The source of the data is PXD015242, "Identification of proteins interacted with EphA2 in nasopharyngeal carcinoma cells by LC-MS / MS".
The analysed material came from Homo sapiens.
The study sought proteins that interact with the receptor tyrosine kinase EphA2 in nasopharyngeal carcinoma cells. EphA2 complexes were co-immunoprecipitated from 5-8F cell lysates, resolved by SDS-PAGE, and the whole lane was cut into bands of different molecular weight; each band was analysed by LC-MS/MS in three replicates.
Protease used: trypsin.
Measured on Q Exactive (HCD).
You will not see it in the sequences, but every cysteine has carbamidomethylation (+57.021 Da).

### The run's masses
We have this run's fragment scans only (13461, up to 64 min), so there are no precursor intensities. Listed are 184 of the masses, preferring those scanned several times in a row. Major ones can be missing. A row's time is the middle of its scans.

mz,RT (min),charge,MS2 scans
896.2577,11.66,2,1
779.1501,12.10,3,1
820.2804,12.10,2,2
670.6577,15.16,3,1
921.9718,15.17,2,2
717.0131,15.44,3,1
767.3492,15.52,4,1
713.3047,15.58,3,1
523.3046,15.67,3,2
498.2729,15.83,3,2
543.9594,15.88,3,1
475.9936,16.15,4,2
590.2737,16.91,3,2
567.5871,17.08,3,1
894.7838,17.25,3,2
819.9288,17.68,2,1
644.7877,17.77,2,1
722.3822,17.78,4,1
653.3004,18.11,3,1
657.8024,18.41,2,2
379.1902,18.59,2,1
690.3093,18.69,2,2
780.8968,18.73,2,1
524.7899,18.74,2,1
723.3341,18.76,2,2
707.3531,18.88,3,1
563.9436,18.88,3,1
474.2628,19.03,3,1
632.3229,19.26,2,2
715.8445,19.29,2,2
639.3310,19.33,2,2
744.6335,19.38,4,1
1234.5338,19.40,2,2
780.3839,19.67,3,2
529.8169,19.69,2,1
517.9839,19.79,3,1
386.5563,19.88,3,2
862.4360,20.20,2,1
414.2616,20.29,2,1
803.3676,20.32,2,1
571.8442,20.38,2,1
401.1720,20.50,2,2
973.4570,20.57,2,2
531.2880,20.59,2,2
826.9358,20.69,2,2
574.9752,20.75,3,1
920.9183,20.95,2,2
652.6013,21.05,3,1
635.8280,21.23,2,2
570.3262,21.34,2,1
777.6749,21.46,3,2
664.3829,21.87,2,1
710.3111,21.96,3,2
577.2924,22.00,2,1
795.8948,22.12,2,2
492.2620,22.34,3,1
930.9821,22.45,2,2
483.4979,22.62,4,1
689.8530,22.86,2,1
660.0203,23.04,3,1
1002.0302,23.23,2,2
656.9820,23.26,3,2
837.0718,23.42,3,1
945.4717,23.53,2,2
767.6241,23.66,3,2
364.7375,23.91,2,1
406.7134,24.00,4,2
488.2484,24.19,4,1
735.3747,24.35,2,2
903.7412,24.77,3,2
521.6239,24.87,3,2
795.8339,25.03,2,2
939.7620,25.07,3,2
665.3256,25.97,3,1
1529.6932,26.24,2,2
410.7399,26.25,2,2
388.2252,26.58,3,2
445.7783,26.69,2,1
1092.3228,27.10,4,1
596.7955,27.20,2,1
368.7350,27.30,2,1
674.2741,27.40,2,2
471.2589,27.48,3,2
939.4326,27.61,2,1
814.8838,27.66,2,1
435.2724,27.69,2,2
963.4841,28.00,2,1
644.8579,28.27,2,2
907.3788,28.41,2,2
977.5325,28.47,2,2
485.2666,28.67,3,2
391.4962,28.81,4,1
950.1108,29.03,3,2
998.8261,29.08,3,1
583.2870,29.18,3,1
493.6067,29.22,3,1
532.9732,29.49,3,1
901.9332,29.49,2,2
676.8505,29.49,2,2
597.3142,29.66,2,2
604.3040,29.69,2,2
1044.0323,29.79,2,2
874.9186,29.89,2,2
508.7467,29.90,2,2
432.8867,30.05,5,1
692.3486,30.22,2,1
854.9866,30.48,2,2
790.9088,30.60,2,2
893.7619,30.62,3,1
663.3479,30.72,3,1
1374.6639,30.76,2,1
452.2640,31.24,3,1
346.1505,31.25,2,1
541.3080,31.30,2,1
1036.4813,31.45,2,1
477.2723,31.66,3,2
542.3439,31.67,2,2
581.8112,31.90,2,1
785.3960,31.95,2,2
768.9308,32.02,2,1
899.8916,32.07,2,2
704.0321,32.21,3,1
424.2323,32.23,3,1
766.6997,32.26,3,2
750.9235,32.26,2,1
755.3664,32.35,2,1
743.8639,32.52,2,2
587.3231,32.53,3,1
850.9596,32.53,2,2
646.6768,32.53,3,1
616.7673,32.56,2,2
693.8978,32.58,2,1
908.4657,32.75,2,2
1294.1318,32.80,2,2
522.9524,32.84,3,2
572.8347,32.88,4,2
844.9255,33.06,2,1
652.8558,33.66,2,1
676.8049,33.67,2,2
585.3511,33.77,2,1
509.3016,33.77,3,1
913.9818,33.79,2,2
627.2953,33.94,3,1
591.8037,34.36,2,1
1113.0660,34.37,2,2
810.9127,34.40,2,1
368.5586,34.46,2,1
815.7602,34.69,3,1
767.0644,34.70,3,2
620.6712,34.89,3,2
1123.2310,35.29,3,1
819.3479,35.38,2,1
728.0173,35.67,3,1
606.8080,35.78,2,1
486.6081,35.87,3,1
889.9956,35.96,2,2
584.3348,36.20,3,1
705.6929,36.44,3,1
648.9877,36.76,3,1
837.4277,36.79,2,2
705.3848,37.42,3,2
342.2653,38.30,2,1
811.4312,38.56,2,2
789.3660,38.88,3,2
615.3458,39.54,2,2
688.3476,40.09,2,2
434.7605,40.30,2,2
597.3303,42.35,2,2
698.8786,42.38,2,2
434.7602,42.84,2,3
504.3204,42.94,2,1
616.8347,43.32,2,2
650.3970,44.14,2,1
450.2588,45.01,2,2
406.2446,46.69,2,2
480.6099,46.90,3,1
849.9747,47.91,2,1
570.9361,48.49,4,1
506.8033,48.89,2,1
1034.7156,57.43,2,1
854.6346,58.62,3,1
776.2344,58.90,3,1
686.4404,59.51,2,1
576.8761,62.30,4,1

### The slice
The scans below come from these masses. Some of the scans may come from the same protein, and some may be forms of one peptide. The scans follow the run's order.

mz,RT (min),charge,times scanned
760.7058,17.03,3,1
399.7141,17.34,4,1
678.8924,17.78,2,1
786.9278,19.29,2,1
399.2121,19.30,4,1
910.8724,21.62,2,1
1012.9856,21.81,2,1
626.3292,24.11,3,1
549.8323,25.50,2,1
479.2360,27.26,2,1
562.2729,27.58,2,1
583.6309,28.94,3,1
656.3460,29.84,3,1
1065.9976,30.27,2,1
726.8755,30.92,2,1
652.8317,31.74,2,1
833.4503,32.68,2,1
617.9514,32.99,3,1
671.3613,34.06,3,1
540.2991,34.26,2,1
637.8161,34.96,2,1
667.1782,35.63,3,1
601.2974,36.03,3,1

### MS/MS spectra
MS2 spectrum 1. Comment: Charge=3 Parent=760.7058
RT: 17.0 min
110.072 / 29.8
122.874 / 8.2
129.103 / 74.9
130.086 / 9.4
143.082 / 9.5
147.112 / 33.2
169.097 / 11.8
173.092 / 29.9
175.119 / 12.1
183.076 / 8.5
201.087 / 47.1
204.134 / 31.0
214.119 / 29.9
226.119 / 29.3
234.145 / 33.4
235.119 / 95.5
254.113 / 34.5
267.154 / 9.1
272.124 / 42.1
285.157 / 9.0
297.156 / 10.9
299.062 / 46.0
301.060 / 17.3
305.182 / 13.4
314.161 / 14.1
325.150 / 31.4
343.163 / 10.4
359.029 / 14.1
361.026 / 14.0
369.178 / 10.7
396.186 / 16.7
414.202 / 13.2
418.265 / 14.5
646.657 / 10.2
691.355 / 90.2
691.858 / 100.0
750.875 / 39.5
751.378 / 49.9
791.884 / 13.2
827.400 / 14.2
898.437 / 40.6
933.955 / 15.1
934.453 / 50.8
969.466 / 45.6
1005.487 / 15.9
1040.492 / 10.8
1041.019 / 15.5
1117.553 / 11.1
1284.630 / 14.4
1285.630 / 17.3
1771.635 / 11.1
Identified fragments:
| m/z | ion |
|---|---|
| 175.12 | y1 +R |
| 285.16 | y5(2+) |
| 827.40 | y7 +EE |
| 414.20 | y7(2+) |
| 898.44 | y8 +A |
| 969.47 | y9 +A |
| 1040.49 | y10 +A |
| 1041.02 | y21(2+) |
| 691.86 | b15(2+) |
| 791.88 | b17(2+) +AE |
| 183.08 | b2-17 |
| 214.12 | internal AAA |
| 254.11 | internal AAE-18 |
| 272.12 | internal AAE |
| 343.16 | internal AAAE |
What it could be:
- QAGGGLRSSESLPAAAEEAPEPR (85%)

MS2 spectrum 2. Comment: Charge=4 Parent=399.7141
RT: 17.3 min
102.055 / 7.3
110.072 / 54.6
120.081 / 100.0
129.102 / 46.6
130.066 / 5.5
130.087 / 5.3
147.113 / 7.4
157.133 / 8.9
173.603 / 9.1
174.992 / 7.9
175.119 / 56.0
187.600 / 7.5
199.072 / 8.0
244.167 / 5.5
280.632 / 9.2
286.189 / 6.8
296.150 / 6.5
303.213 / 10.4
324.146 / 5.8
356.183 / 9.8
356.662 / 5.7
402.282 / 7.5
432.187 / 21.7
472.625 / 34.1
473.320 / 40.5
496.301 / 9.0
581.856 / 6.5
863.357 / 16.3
Identified fragments:
| m/z | ion |
|---|---|
| 175.12 | y1 +R |
| 303.21 | y2 +K |
| 402.28 | y3 +V |
| 473.32 | y4 +A |
| 187.60 | b3(2+) +HVH |
| 280.63 | b5(2+) +AD |
| 324.15 | b6(2+) +S |
| 863.36 | b8 +TD |
| 432.19 | b8(2+) |
| 286.19 | y2-17 |
| 356.18 | b3-18 |
| 110.07 | Imm-H |
| 120.08 | Imm-F |
What it could be:
- HVHADSTDFLAVKR (99%)

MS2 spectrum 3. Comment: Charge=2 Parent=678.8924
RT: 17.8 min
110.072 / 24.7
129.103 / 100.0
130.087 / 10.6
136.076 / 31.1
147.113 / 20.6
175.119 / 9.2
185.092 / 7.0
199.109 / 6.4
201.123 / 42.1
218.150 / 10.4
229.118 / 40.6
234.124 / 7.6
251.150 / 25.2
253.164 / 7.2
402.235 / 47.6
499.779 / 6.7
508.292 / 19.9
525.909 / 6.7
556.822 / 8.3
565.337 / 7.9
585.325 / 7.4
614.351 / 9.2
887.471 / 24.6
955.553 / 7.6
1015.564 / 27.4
Identified fragments:
| m/z | ion |
|---|---|
| 147.11 | y1 +K |
| 218.15 | y2 +A |
| 402.24 | y4 +PS |
| 508.29 | y9(2+) |
| 229.12 | b2 +DL |
| 585.33 | b5 +IKD |
| 955.55 | b8 +KIE |
| 129.10 | y1-18 |
| 130.09 | y1-17 |
| 499.78 | y9-17(2+) |
| 201.12 | a2 |
| 185.09 | internal PS |
What it could be:
- DLIKDKIEPSAK (99%)

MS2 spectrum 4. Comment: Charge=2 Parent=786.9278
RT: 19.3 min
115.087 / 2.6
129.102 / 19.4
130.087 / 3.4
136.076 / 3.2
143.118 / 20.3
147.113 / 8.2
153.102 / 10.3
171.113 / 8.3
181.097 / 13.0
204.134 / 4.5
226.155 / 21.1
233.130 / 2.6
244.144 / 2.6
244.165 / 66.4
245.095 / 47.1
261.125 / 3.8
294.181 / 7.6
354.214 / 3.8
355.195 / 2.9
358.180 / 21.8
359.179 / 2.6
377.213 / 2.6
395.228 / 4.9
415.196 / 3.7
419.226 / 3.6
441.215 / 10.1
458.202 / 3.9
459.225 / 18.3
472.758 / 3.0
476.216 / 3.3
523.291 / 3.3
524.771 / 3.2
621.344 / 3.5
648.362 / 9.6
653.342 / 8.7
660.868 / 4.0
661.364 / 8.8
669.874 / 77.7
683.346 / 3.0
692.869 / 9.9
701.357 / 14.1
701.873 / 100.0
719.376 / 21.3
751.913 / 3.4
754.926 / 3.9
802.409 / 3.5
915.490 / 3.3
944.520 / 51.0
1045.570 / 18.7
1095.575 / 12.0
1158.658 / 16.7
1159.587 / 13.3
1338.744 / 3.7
Identified fragments:
| m/z | ion |
|---|---|
| 147.11 | y1 +K |
| 244.17 | y2 +P |
| 719.38 | y6 |
| 944.52 | y8 +PK |
| 472.76 | y8(2+) |
| 1045.57 | y9 +T |
| 523.29 | y9(2+) |
| 1158.66 | y10 +L |
| 653.34 | y11(2+) +M(+15.99) |
| 701.87 | y12(2+) +P |
| 171.11 | b2 +AV |
| 415.20 | b4 +PM(+15.99) |
| 129.10 | y1-18 |
| 130.09 | y1-17 |
| 226.16 | y2-18 |
| 354.21 | y3-18 |
| 355.20 | y3-17 |
| 701.36 | y6-18 |
| 621.34 | y11-64(2+) |
| 1338.74 | y12-64 |
| 669.87 | y12-64(2+) |
| 692.87 | y12-18(2+) |
| 153.10 | b2-18 |
| 419.23 | b8-17(2+) |
| 143.12 | a2 |
| 754.93 | precursor-64(2+) |
| 233.13 | internal M(+15.99)L-28 |
| 245.10 | internal PM(+15.99) |
| 261.13 | internal M(+15.99)L |
| 358.18 | internal PM(+15.99)L |
| 459.23 | internal PM(+15.99)LT |
| 476.22 | internal PYSQ |
| 136.08 | Imm-Y |
What it could be:
- AVPM(+15.99)LTPKPYSQPK (99%)

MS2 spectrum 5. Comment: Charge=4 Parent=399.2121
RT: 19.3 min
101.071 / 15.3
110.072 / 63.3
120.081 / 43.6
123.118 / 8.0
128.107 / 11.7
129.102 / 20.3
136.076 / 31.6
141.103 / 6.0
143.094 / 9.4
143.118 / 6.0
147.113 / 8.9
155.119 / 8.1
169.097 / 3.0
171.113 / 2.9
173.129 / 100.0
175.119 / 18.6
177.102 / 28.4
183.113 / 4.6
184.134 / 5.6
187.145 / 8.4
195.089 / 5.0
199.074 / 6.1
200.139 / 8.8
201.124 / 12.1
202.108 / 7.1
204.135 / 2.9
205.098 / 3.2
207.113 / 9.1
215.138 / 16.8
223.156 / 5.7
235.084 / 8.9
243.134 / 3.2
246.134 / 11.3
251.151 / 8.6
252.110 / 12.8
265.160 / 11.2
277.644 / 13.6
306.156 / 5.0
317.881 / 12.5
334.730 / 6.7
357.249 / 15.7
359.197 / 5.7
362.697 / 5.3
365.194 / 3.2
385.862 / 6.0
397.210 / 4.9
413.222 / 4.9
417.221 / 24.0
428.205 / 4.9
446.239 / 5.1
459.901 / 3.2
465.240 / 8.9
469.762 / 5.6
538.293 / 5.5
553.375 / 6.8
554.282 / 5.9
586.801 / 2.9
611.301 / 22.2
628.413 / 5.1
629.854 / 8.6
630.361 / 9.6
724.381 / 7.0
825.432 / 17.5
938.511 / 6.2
Identified fragments:
| m/z | ion |
|---|---|
| 175.12 | y1 +R |
| 417.22 | y3 +NQ |
| 554.28 | y4 +H |
| 277.64 | y4(2+) |
| 611.30 | y5 +G |
| 306.16 | y5(2+) |
| 724.38 | y6 +L |
| 362.70 | y6(2+) |
| 825.43 | y7 +T |
| 413.22 | y7(2+) |
| 938.51 | y8 +L |
| 469.76 | y8(2+) |
| 538.29 | y9(2+) +H |
| 359.20 | y9(3+) |
| 397.21 | y10(3+) +N |
| 446.24 | y11(3+) +F |
| 465.24 | y12(3+) +G |
| 201.12 | b2 +TV |
| 586.80 | y10-17(2+) |
| 183.11 | b2-18 |
| 173.13 | a2 |
| 143.12 | internal LG-28 |
| 171.11 | internal LG |
| 177.10 | internal GF-28 |
| 187.15 | internal LT-28 |
| 195.09 | internal GH |
| 205.10 | internal GF |
| 215.14 | internal LT |
| 223.16 | internal HL-28 |
| 251.15 | internal HL |
| 252.11 | internal NH |
| 365.19 | internal NHL |
| 101.07 | Imm-Q |
| 110.07 | Imm-H |
| 120.08 | Imm-F |
What it could be:
- TVGFNHLTLGHNQR (99%)

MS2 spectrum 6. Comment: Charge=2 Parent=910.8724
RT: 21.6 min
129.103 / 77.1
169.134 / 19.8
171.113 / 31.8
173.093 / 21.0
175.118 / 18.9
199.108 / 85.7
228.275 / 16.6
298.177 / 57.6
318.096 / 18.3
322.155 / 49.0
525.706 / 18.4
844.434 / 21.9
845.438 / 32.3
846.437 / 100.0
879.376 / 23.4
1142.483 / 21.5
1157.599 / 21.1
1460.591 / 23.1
Identified fragments:
| m/z | ion |
|---|---|
| 175.12 | y1 +R |
| 322.16 | y2 +M(+15.99) |
| 199.11 | b2 +TP |
| 298.18 | b3 +V |
| 1142.48 | y10-64 |
| 171.11 | a2 |
What it could be:
- TPVSDDAESTSM(+15.99)FDM(+15.99)R (90%)

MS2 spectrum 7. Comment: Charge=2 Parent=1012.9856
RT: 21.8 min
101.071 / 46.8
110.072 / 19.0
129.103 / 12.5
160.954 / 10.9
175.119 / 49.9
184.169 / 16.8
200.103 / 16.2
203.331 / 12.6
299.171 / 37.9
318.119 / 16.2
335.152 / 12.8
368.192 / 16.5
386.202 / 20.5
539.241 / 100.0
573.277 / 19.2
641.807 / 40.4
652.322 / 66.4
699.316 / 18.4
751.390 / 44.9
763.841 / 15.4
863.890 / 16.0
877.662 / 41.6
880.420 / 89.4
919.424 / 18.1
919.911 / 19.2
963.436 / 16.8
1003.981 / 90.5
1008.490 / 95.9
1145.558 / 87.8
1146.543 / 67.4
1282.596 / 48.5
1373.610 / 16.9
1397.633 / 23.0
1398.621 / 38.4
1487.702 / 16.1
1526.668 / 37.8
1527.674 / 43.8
Identified fragments:
| m/z | ion |
|---|---|
| 175.12 | y1 +R |
| 335.15 | y2 +C |
| 539.24 | y4 +GF |
| 652.32 | y5 +I |
| 751.39 | y6 +V |
| 1008.49 | y8 +QE |
| 1145.56 | y9 +H |
| 1282.60 | y10 +H |
| 641.81 | y10(2+) |
| 1397.63 | y11 +D |
| 699.32 | y11(2+) |
| 1526.67 | y12 +E |
| 763.84 | y12(2+) |
| 863.89 | y14(2+) +SI |
| 963.44 | y16(2+) +AQ |
| 299.17 | b3 +VAQ |
| 386.20 | b4 +S |
| 880.42 | b8 |
| 573.28 | b10(2+) +HQ |
| 318.12 | y2-17 |
| 919.42 | y15-17(2+) |
| 368.19 | b4-18 |
| 1003.98 | precursor-18(2+) |
| 200.10 | internal AQ |
| 101.07 | Imm-Q |
| 110.07 | Imm-H |
| 1527.67 | y12+i |
What it could be:
- VAQSIEDHHQEVIGFCR (99%)

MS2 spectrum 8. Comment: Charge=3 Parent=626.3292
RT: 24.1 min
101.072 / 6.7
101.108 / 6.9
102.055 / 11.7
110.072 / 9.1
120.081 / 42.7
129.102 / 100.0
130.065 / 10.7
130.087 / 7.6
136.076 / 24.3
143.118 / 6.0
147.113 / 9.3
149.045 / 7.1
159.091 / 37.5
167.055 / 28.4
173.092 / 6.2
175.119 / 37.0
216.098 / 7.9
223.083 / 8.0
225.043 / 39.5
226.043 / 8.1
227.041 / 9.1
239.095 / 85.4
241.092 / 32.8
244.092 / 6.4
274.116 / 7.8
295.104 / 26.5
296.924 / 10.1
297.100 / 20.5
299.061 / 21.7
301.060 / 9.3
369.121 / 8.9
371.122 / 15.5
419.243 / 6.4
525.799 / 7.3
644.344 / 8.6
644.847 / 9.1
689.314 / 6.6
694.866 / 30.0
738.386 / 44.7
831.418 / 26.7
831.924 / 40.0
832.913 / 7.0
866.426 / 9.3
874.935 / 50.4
Identified fragments:
| m/z | ion |
|---|---|
| 175.12 | y1 +R |
| 419.24 | y3 +PF |
| 644.34 | y12(2+) |
| 694.87 | y13(2+) +T |
| 738.39 | y14(2+) +S |
| 831.42 | y15(2+) +W |
| 874.94 | y16(2+) +S |
| 866.43 | y16-17(2+) |
| 101.11 | a1 |
| 244.09 | internal GGE |
| 102.06 | Imm-E |
| 120.08 | Imm-F |
| 159.09 | Imm-W |
| 644.85 | y12(2+)+i |
| 831.92 | y15(2+)+i |
What it could be:
- KSWSTATSPLGGERPFR (90%)

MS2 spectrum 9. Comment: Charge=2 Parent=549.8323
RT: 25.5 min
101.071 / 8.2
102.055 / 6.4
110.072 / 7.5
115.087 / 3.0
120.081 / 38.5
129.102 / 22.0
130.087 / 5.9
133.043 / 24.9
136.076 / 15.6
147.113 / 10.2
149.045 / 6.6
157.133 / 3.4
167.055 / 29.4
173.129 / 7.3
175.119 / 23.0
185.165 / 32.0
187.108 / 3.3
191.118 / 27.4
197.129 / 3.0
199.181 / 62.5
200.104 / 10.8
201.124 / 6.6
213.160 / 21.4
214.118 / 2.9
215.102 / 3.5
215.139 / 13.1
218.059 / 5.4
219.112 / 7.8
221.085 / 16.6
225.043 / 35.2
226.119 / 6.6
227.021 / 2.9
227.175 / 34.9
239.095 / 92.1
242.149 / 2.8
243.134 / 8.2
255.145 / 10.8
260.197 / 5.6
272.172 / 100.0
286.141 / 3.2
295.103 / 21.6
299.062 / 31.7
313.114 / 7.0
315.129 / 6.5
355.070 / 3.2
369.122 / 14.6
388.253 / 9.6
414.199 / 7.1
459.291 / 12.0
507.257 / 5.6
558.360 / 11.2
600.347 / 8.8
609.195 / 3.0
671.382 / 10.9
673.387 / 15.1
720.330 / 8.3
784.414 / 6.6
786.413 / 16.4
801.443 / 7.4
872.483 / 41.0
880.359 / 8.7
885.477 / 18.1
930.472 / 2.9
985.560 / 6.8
Identified fragments:
| m/z | ion |
|---|---|
| 147.11 | y1 +K |
| 260.20 | y2 +L |
| 388.25 | y3 +Q |
| 459.29 | y4 +A |
| 558.36 | y5 +V |
| 673.39 | y6 +D |
| 801.44 | y7 +Q |
| 872.48 | y8 +A |
| 985.56 | y9 +L |
| 227.18 | b2 +IL |
| 129.10 | y1-18 |
| 130.09 | y1-17 |
| 784.41 | y7-17 |
| 199.18 | a2 |
| 286.14 | internal DVA |
| 315.13 | internal AQD |
| 414.20 | internal AQDV |
| 101.07 | Imm-Q |
What it could be:
- ILAQDVAQLK (99%)

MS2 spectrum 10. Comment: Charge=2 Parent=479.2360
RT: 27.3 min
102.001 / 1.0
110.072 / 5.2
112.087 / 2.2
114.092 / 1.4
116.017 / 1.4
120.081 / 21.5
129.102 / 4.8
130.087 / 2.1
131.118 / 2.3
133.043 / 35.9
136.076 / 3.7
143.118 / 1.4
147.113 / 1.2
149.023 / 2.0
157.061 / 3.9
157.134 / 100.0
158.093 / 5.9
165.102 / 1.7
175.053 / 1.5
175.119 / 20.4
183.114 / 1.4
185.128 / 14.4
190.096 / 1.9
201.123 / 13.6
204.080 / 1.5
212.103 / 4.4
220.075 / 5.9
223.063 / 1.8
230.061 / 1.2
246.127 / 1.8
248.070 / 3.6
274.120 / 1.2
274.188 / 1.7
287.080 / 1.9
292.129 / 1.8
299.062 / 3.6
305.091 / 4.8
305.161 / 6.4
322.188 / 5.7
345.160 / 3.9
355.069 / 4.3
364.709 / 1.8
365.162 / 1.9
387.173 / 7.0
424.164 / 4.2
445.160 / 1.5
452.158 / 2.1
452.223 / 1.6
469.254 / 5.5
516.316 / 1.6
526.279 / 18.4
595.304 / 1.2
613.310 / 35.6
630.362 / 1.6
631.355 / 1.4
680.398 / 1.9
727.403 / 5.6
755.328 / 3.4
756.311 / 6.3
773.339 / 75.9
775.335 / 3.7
Identified fragments:
| m/z | ion |
|---|---|
| 175.12 | y1 +R |
| 322.19 | y2 +F |
| 469.25 | y3 +F |
| 526.28 | y4 +G |
| 613.31 | y5 +S |
| 773.34 | y6 +C |
| 387.17 | y6(2+) |
| 185.13 | b2 +AI |
| 345.16 | b3 +C |
| 158.09 | y1-17 |
| 305.16 | y2-17 |
| 595.30 | y5-18 |
| 755.33 | y6-18 |
| 756.31 | y6-17 |
| 157.13 | a2 |
| 220.08 | internal CS-28 |
| 230.06 | internal CS-18 |
| 246.13 | internal IC-28 |
| 248.07 | internal CS |
| 274.12 | internal IC |
| 287.08 | internal CSG-18 |
| 292.13 | internal SGF |
| 305.09 | internal CSG |
| 452.16 | internal CSGF |
| 112.09 | Imm-R-17 |
| 120.08 | Imm-F |
| 133.04 | Imm-C(cam) |
What it could be:
- AICSGFFR (99%)

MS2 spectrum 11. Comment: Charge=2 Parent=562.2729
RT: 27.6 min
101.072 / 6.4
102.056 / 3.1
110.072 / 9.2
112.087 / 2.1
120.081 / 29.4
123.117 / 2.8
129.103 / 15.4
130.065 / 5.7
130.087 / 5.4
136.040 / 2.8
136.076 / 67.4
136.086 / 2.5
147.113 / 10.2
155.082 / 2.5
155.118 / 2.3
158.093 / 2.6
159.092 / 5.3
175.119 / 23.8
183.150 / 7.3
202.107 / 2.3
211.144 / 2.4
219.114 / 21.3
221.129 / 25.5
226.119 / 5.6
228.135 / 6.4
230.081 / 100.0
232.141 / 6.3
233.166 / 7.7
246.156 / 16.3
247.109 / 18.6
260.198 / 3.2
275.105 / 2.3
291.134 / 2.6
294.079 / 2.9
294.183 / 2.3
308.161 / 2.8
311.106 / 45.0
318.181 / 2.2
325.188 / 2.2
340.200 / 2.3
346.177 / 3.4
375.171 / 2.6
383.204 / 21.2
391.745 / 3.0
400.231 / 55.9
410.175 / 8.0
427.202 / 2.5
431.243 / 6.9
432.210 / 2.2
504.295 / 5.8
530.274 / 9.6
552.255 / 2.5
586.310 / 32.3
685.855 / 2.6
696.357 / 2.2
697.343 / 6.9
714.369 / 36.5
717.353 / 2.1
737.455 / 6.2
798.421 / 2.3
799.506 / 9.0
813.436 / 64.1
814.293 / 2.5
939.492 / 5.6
Identified fragments:
| m/z | ion |
|---|---|
| 175.12 | y1 +R |
| 246.16 | y2 +A |
| 400.23 | y4 +PG |
| 586.31 | y5 +W |
| 714.37 | y6 +Q |
| 813.44 | y7 +V |
| 311.11 | b2 +YM(+15.99) |
| 410.18 | b3 +V |
| 158.09 | y1-17 |
| 383.20 | y4-17 |
| 697.34 | y6-17 |
| 247.11 | b2-64 |
| 346.18 | b3-64 |
| 530.27 | precursor-64(2+) |
| 155.08 | internal PG |
| 226.12 | internal PGA |
| 228.14 | internal VQ |
| 375.17 | internal M(+15.99)VQ |
| 101.07 | Imm-Q |
| 112.09 | Imm-R-17 |
| 136.08 | Imm-Y |
| 159.09 | Imm-W |
What it could be:
- YM(+15.99)VQWPGAR (99%)

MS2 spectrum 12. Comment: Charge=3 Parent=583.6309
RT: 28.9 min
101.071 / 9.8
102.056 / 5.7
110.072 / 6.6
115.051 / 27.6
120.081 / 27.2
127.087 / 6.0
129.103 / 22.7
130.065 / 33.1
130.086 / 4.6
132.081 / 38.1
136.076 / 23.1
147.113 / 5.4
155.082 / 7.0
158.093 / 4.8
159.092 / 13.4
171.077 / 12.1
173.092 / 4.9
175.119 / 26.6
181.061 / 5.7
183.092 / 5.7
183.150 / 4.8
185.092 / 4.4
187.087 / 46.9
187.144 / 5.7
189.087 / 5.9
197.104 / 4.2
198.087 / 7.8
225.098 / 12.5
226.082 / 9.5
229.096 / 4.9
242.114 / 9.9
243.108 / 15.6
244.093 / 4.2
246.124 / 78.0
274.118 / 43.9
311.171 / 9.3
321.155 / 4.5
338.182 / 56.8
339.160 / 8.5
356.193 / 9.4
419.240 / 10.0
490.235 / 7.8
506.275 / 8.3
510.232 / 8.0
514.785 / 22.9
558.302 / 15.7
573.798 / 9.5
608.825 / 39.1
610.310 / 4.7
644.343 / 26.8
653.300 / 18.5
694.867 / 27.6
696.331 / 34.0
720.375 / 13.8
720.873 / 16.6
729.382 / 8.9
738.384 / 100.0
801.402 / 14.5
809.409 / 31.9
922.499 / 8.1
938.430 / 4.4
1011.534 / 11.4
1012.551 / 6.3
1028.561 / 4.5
Relative to scan 8, this peptide measures about 128.09 Da lighter. Shared peaks include that scan's y1, y3, y12(2+), y13(2+) and y14(2+).
Identified fragments:
| m/z | ion |
|---|---|
| 175.12 | y1 +R |
| 419.24 | y3 +PF |
| 1028.56 | y9 |
| 514.79 | y9(2+) |
| 558.30 | y10(2+) +S |
| 608.83 | y11(2+) +T |
| 644.34 | y12(2+) +A |
| 694.87 | y13(2+) +T |
| 738.38 | y14(2+) +S |
| 274.12 | b2 +SW |
| 158.09 | y1-17 |
| 801.40 | y7-17 |
| 1011.53 | y9-17 |
| 506.28 | y9-17(2+) |
| 729.38 | y14-18(2+) |
| 246.12 | a2 |
| 115.05 | internal GG |
| 155.08 | internal TA-18 |
| 171.08 | internal ST-18 |
| 173.09 | internal TA |
| 185.09 | internal SP |
| 189.09 | internal ST |
| 226.08 | internal GGE-18 |
| 244.09 | internal GGE |
| 102.06 | Imm-E |
| 120.08 | Imm-F |
| 159.09 | Imm-W |
What it could be:
- SWSTATSPLGGERPFR (99%)
Likely co-fragmented peptide: QNLLSVGDYR/2 at m/z 582.80, with b2 243.11, y2 338.18, b3 356.19, y4 510.23, y6 696.33, y8 922.50

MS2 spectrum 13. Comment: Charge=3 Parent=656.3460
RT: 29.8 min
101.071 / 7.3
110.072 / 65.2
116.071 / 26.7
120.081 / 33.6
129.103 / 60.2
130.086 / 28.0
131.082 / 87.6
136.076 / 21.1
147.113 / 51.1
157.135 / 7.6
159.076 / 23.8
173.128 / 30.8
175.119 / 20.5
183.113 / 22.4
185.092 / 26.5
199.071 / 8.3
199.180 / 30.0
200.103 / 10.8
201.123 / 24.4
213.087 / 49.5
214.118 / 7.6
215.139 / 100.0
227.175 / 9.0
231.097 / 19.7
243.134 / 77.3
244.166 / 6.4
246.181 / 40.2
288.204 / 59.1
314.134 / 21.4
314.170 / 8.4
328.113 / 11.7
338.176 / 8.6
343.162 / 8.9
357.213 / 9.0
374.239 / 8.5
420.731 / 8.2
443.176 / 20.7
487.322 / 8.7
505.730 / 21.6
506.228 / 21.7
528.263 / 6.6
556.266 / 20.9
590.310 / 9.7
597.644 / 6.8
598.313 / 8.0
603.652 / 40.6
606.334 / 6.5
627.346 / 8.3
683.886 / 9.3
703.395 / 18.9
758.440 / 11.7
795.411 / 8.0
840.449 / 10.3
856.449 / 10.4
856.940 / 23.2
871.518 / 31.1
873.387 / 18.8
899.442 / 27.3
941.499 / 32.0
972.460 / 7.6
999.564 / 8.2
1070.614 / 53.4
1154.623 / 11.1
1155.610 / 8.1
Identified fragments:
| m/z | ion |
|---|---|
| 147.11 | y1 +K |
| 246.18 | y2 +V |
| 590.31 | y5 +NTE |
| 703.40 | y6 +L |
| 840.45 | y7 +H |
| 420.73 | y7(2+) |
| 941.50 | y8 +T |
| 1154.62 | y10 +NV |
| 627.35 | y11(2+) +V |
| 683.89 | y12(2+) +L |
| 856.45 | y15(2+) +DTE |
| 603.65 | y16(3+) +P |
| 159.08 | b2 +SA |
| 129.10 | y1-18 |
| 130.09 | y1-17 |
| 357.21 | y3-18 |
| 131.08 | a2 |
| 314.13 | internal PDT |
| 443.18 | internal PDTE |
| 110.07 | Imm-H |
What it could be:
- SAPDTELVNVTHLNTEVK (90%)

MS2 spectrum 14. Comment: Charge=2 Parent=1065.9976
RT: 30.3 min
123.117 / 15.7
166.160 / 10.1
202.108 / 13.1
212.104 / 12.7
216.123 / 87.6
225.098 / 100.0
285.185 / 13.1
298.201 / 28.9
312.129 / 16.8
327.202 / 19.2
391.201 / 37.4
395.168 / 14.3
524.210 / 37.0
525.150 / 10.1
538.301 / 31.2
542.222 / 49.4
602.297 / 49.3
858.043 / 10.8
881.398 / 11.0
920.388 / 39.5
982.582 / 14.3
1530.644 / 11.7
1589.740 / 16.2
Identified fragments:
| m/z | ion |
|---|---|
| 391.20 | y3 +PM(+15.99)K |
| 602.30 | y5 +PN |
| 1589.74 | y14 |
| 225.10 | b2 +SH |
| 312.13 | b3 +S |
| 542.22 | b5 +TE |
| 327.20 | y3-64 |
| 538.30 | y5-64 |
| 395.17 | b4-18 |
| 524.21 | b5-18 |
| 212.10 | internal PN |
What it could be:
- SHSTEPNLSSFLNDPNPM(+15.99)K (90%)

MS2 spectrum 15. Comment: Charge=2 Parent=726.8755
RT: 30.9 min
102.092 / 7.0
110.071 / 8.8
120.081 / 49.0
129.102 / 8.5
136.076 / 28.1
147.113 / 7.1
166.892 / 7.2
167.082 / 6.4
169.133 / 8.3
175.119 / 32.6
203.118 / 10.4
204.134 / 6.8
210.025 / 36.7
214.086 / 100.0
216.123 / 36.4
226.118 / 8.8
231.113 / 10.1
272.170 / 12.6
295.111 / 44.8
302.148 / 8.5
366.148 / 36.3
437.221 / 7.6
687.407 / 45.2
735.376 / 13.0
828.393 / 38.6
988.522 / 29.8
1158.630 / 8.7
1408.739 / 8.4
Identified fragments:
| m/z | ion |
|---|---|
| 147.11 | y1 +K |
| 204.13 | y2 +G |
| 687.41 | y7 |
| 988.52 | y10 +SDV |
| 1158.63 | y12 +AV |
| 295.11 | b2 +FM(+15.99) |
| 366.15 | b3 +A |
| 129.10 | y1-18 |
| 231.11 | b2-64 |
| 302.15 | b3-64 |
| 120.08 | Imm-F |
What it could be:
- FM(+15.99)AVSDVPSLSVGK (90%)

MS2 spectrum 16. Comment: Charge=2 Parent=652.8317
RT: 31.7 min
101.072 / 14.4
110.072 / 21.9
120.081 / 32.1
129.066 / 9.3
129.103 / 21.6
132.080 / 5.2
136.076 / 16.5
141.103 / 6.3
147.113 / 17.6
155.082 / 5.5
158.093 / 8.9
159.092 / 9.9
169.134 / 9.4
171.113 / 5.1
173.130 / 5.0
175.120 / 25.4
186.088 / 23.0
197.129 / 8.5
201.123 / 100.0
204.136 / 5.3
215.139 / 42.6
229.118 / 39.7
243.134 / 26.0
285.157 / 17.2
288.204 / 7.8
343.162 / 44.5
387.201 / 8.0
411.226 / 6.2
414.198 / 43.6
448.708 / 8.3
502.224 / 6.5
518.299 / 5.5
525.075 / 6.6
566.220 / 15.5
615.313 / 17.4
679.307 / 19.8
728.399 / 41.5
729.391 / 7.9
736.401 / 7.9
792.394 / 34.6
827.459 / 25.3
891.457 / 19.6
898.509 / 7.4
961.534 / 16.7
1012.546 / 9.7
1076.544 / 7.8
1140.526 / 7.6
Identified fragments:
| m/z | ion |
|---|---|
| 175.12 | y1 +R |
| 566.22 | y4 +DM(+15.99)E |
| 679.31 | y5 +I |
| 792.39 | y6 +L |
| 891.46 | y7 +V |
| 1076.54 | y9 +NA |
| 229.12 | b2 +DI |
| 343.16 | b3 +N |
| 414.20 | b4 +A |
| 158.09 | y1-17 |
| 387.20 | y3-64 |
| 502.22 | y4-64 |
| 615.31 | y5-64 |
| 728.40 | y6-64 |
| 827.46 | y7-64 |
| 1012.55 | y9-64 |
| 201.12 | a2 |
| 171.11 | internal AV |
| 186.09 | internal NA |
| 285.16 | internal NAV |
What it could be:
- DINAVLIDM(+15.99)ER (99%)

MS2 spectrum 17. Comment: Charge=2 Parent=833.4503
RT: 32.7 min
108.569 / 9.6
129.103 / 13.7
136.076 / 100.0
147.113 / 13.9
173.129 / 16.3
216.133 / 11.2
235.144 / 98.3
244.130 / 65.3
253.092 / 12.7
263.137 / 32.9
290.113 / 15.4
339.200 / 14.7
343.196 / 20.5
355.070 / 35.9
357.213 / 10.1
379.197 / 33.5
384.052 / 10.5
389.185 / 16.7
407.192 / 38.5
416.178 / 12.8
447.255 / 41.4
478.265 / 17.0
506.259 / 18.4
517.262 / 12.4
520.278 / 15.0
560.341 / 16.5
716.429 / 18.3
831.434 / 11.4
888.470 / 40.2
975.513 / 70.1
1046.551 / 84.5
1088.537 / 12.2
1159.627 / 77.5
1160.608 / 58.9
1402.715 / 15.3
Identified fragments: -
What it could be: no peptide assigned

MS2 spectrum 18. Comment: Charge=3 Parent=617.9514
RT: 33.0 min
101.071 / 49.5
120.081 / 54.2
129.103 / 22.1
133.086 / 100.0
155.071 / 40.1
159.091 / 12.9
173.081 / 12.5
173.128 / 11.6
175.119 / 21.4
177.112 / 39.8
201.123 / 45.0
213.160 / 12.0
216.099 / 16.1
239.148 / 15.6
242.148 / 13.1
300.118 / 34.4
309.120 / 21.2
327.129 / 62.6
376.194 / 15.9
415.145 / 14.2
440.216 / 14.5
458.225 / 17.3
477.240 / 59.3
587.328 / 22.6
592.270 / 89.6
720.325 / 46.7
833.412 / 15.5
Identified fragments:
| m/z | ion |
|---|---|
| 175.12 | y1 +R |
| 376.19 | y3 +SN |
| 477.24 | y4 +T |
| 592.27 | y5 +D |
| 833.41 | y7 +LQ |
| 458.23 | b4 |
| 720.33 | b6 +FD |
| 327.13 | b3-18 |
| 440.22 | b4-18 |
| 216.10 | internal SQ |
| 242.15 | internal QL |
| 300.12 | internal DPS |
| 415.15 | internal DPSD |
| 101.07 | Imm-Q |
| 120.08 | Imm-F |
What it could be:
- ESQLFDPSDLQDTSNR (90%)

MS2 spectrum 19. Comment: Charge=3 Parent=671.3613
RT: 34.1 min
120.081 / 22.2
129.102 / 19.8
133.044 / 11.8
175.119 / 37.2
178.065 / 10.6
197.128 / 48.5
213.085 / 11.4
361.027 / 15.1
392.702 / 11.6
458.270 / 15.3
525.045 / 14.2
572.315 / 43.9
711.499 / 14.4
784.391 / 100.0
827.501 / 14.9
Identified fragments:
| m/z | ion |
|---|---|
| 175.12 | y1 +R |
| 458.27 | y4 +PSV |
| 572.32 | y5 +N |
| 784.39 | y7 +PD |
| 392.70 | y7(2+) |
| 827.50 | b7 |
| 197.13 | internal PV |
| 213.09 | internal PD |
| 120.08 | Imm-F |
| 133.04 | Imm-C(cam) |
What it could be:
- LKELFPVLCQPDNPSVR (90%)

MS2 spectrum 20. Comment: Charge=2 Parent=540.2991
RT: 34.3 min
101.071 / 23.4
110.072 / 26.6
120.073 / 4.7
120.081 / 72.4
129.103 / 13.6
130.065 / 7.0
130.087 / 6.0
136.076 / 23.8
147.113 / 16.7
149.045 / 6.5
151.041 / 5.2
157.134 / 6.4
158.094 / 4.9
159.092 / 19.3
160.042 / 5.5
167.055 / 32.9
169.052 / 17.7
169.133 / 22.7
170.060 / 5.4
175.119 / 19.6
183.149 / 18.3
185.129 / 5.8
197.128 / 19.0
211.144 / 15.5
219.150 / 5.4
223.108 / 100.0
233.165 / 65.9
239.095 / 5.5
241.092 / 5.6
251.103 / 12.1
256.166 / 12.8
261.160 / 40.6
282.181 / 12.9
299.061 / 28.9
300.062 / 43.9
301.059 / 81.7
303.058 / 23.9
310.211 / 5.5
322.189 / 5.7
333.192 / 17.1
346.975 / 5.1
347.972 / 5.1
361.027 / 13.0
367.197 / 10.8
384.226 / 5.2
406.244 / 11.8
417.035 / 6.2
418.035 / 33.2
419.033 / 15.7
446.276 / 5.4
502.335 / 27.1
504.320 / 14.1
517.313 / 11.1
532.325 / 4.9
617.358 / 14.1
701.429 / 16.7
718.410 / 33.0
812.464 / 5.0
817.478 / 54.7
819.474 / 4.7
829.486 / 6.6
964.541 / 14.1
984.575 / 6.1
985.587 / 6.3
Identified fragments:
| m/z | ion |
|---|---|
| 147.11 | y1 +K |
| 333.19 | y2 +W |
| 446.28 | y3 +L |
| 517.31 | y4 +A |
| 701.43 | y6 +AL |
| 829.49 | y7 +Q |
| 251.10 | b2 +SY |
| 129.10 | y1-18 |
| 130.09 | y1-17 |
| 812.46 | y7-17 |
| 223.11 | a2 |
| 256.17 | internal ALA |
| 384.23 | internal QALA |
| 101.07 | Imm-Q |
| 136.08 | Imm-Y |
| 159.09 | Imm-W |
What it could be:
- SYQALALWK (99%)

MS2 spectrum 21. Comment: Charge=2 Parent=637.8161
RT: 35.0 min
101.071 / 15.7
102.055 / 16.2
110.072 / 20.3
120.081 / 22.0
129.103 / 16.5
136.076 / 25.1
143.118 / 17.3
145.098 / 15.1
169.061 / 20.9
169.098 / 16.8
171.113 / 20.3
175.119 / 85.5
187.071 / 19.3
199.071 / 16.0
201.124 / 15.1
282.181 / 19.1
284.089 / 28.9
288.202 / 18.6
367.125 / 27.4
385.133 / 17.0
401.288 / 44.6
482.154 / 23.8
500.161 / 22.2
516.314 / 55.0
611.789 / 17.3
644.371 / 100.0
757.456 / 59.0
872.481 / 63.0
Identified fragments:
| m/z | ion |
|---|---|
| 175.12 | y1 +R |
| 288.20 | y2 +L |
| 401.29 | y3 +L |
| 516.31 | y4 +D |
| 644.37 | y5 +Q |
| 757.46 | y6 +I |
| 872.48 | y7 +D |
| 187.07 | b2 +EG |
| 169.06 | b2-18 |
| 284.09 | b3-18 |
| 385.13 | b4-18 |
| 500.16 | b5-18 |
| 102.06 | a1 |
| 101.07 | Imm-Q |
What it could be:
- EGDTDIQDLLR (99%)

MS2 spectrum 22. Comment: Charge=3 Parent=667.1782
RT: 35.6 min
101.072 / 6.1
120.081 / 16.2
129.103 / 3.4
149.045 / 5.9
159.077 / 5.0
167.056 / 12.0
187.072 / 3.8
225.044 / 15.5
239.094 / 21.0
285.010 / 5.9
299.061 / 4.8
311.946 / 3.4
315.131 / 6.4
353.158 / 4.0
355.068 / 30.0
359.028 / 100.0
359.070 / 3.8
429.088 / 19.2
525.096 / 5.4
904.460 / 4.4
Identified fragments: -
What it could be: none found

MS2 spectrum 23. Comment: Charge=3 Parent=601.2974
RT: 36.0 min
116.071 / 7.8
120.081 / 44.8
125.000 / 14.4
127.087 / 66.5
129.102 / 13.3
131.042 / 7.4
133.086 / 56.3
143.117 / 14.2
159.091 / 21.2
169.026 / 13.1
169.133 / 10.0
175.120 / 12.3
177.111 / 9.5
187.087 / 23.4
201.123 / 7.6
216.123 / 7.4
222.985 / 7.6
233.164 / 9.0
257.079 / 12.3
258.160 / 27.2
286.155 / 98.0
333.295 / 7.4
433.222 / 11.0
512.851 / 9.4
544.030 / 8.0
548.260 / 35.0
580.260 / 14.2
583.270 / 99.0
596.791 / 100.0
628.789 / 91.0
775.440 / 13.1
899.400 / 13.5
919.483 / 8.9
Identified fragments:
| m/z | ion |
|---|---|
| 175.12 | y1 +R |
| 580.26 | y9(2+) |
| 628.79 | y10(2+) +P |
| 286.16 | b2 +VW |
| 433.22 | b3 +F |
| 899.40 | y7-64 |
| 548.26 | y9-64(2+) |
| 596.79 | y10-64(2+) |
| 258.16 | a2 |
| 120.08 | Imm-F |
| 159.09 | Imm-W |
What it could be:
- VWFLPPVCM(+15.99)AHCIR (90%)

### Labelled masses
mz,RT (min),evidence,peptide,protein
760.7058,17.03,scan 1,QAGGGLRSSESLPAAAEEAPEPR,RECQL4
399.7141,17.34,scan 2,HVHADSTDFLAVKR,RECQL4
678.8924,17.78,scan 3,DLIKDKIEPSAK,ATXN2
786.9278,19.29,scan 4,AVPM(+15.99)LTPKPYSQPK,LIMCH1
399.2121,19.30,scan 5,TVGFNHLTLGHNQR,DROSHA
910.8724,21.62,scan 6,TPVSDDAESTSM(+15.99)FDM(+15.99)R,LIMCH1
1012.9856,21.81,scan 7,VAQSIEDHHQEVIGFCR,FAM120A
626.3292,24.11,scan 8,KSWSTATSPLGGERPFR,LIMCH1
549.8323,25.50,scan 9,ILAQDVAQLK,KIF4A
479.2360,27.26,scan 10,AICSGFFR,DHX8
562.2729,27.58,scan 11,YM(+15.99)VQWPGAR,FAM120A
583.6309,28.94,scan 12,SWSTATSPLGGERPFR,LIMCH1
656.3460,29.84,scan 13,SAPDTELVNVTHLNTEVK,CDK12
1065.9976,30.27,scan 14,SHSTEPNLSSFLNDPNPM(+15.99)K,LIMCH1
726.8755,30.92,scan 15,FM(+15.99)AVSDVPSLSVGK,FOCAD
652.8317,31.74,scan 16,DINAVLIDM(+15.99)ER,ADAR
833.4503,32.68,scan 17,unknown,-
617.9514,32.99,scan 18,ESQLFDPSDLQDTSNR,LIMCH1
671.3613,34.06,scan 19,LKELFPVLCQPDNPSVR,DHX8
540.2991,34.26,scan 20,SYQALALWK,NUP155
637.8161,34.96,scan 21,EGDTDIQDLLR,TNKS
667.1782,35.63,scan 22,unknown,-
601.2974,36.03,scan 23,VWFLPPVCM(+15.99)AHCIR,FAM120A

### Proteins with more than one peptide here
- Scans 1 and 2: 2 peptides of ATP-dependent DNA helicase Q4 (RECQL4, O94761). These scans cover residues 54-76 and 831-844 of its 1208 residues.
- Scans 4, 6, 8, 12, 14 and 18: 6 peptides of LIM and calponin homology domains-containing protein 1 (LIMCH1, Q9UPQ0). These scans cover residues 96-111, 296-312, 317-332, 469-487 and 532-545 of its 1083 residues.
- Scans 7, 11 and 23: 3 peptides of Constitutive coactivator of PPAR-gamma-like protein 1 (FAM120A, Q9NZB2). These scans cover residues 136-149, 159-175 and 721-729 of its 1118 residues.
- Scans 10 and 19: 2 peptides of ATP-dependent RNA helicase DHX8 (DHX8, Q14562). These scans cover residues 115-131 and 1106-1113 of its 1220 residues.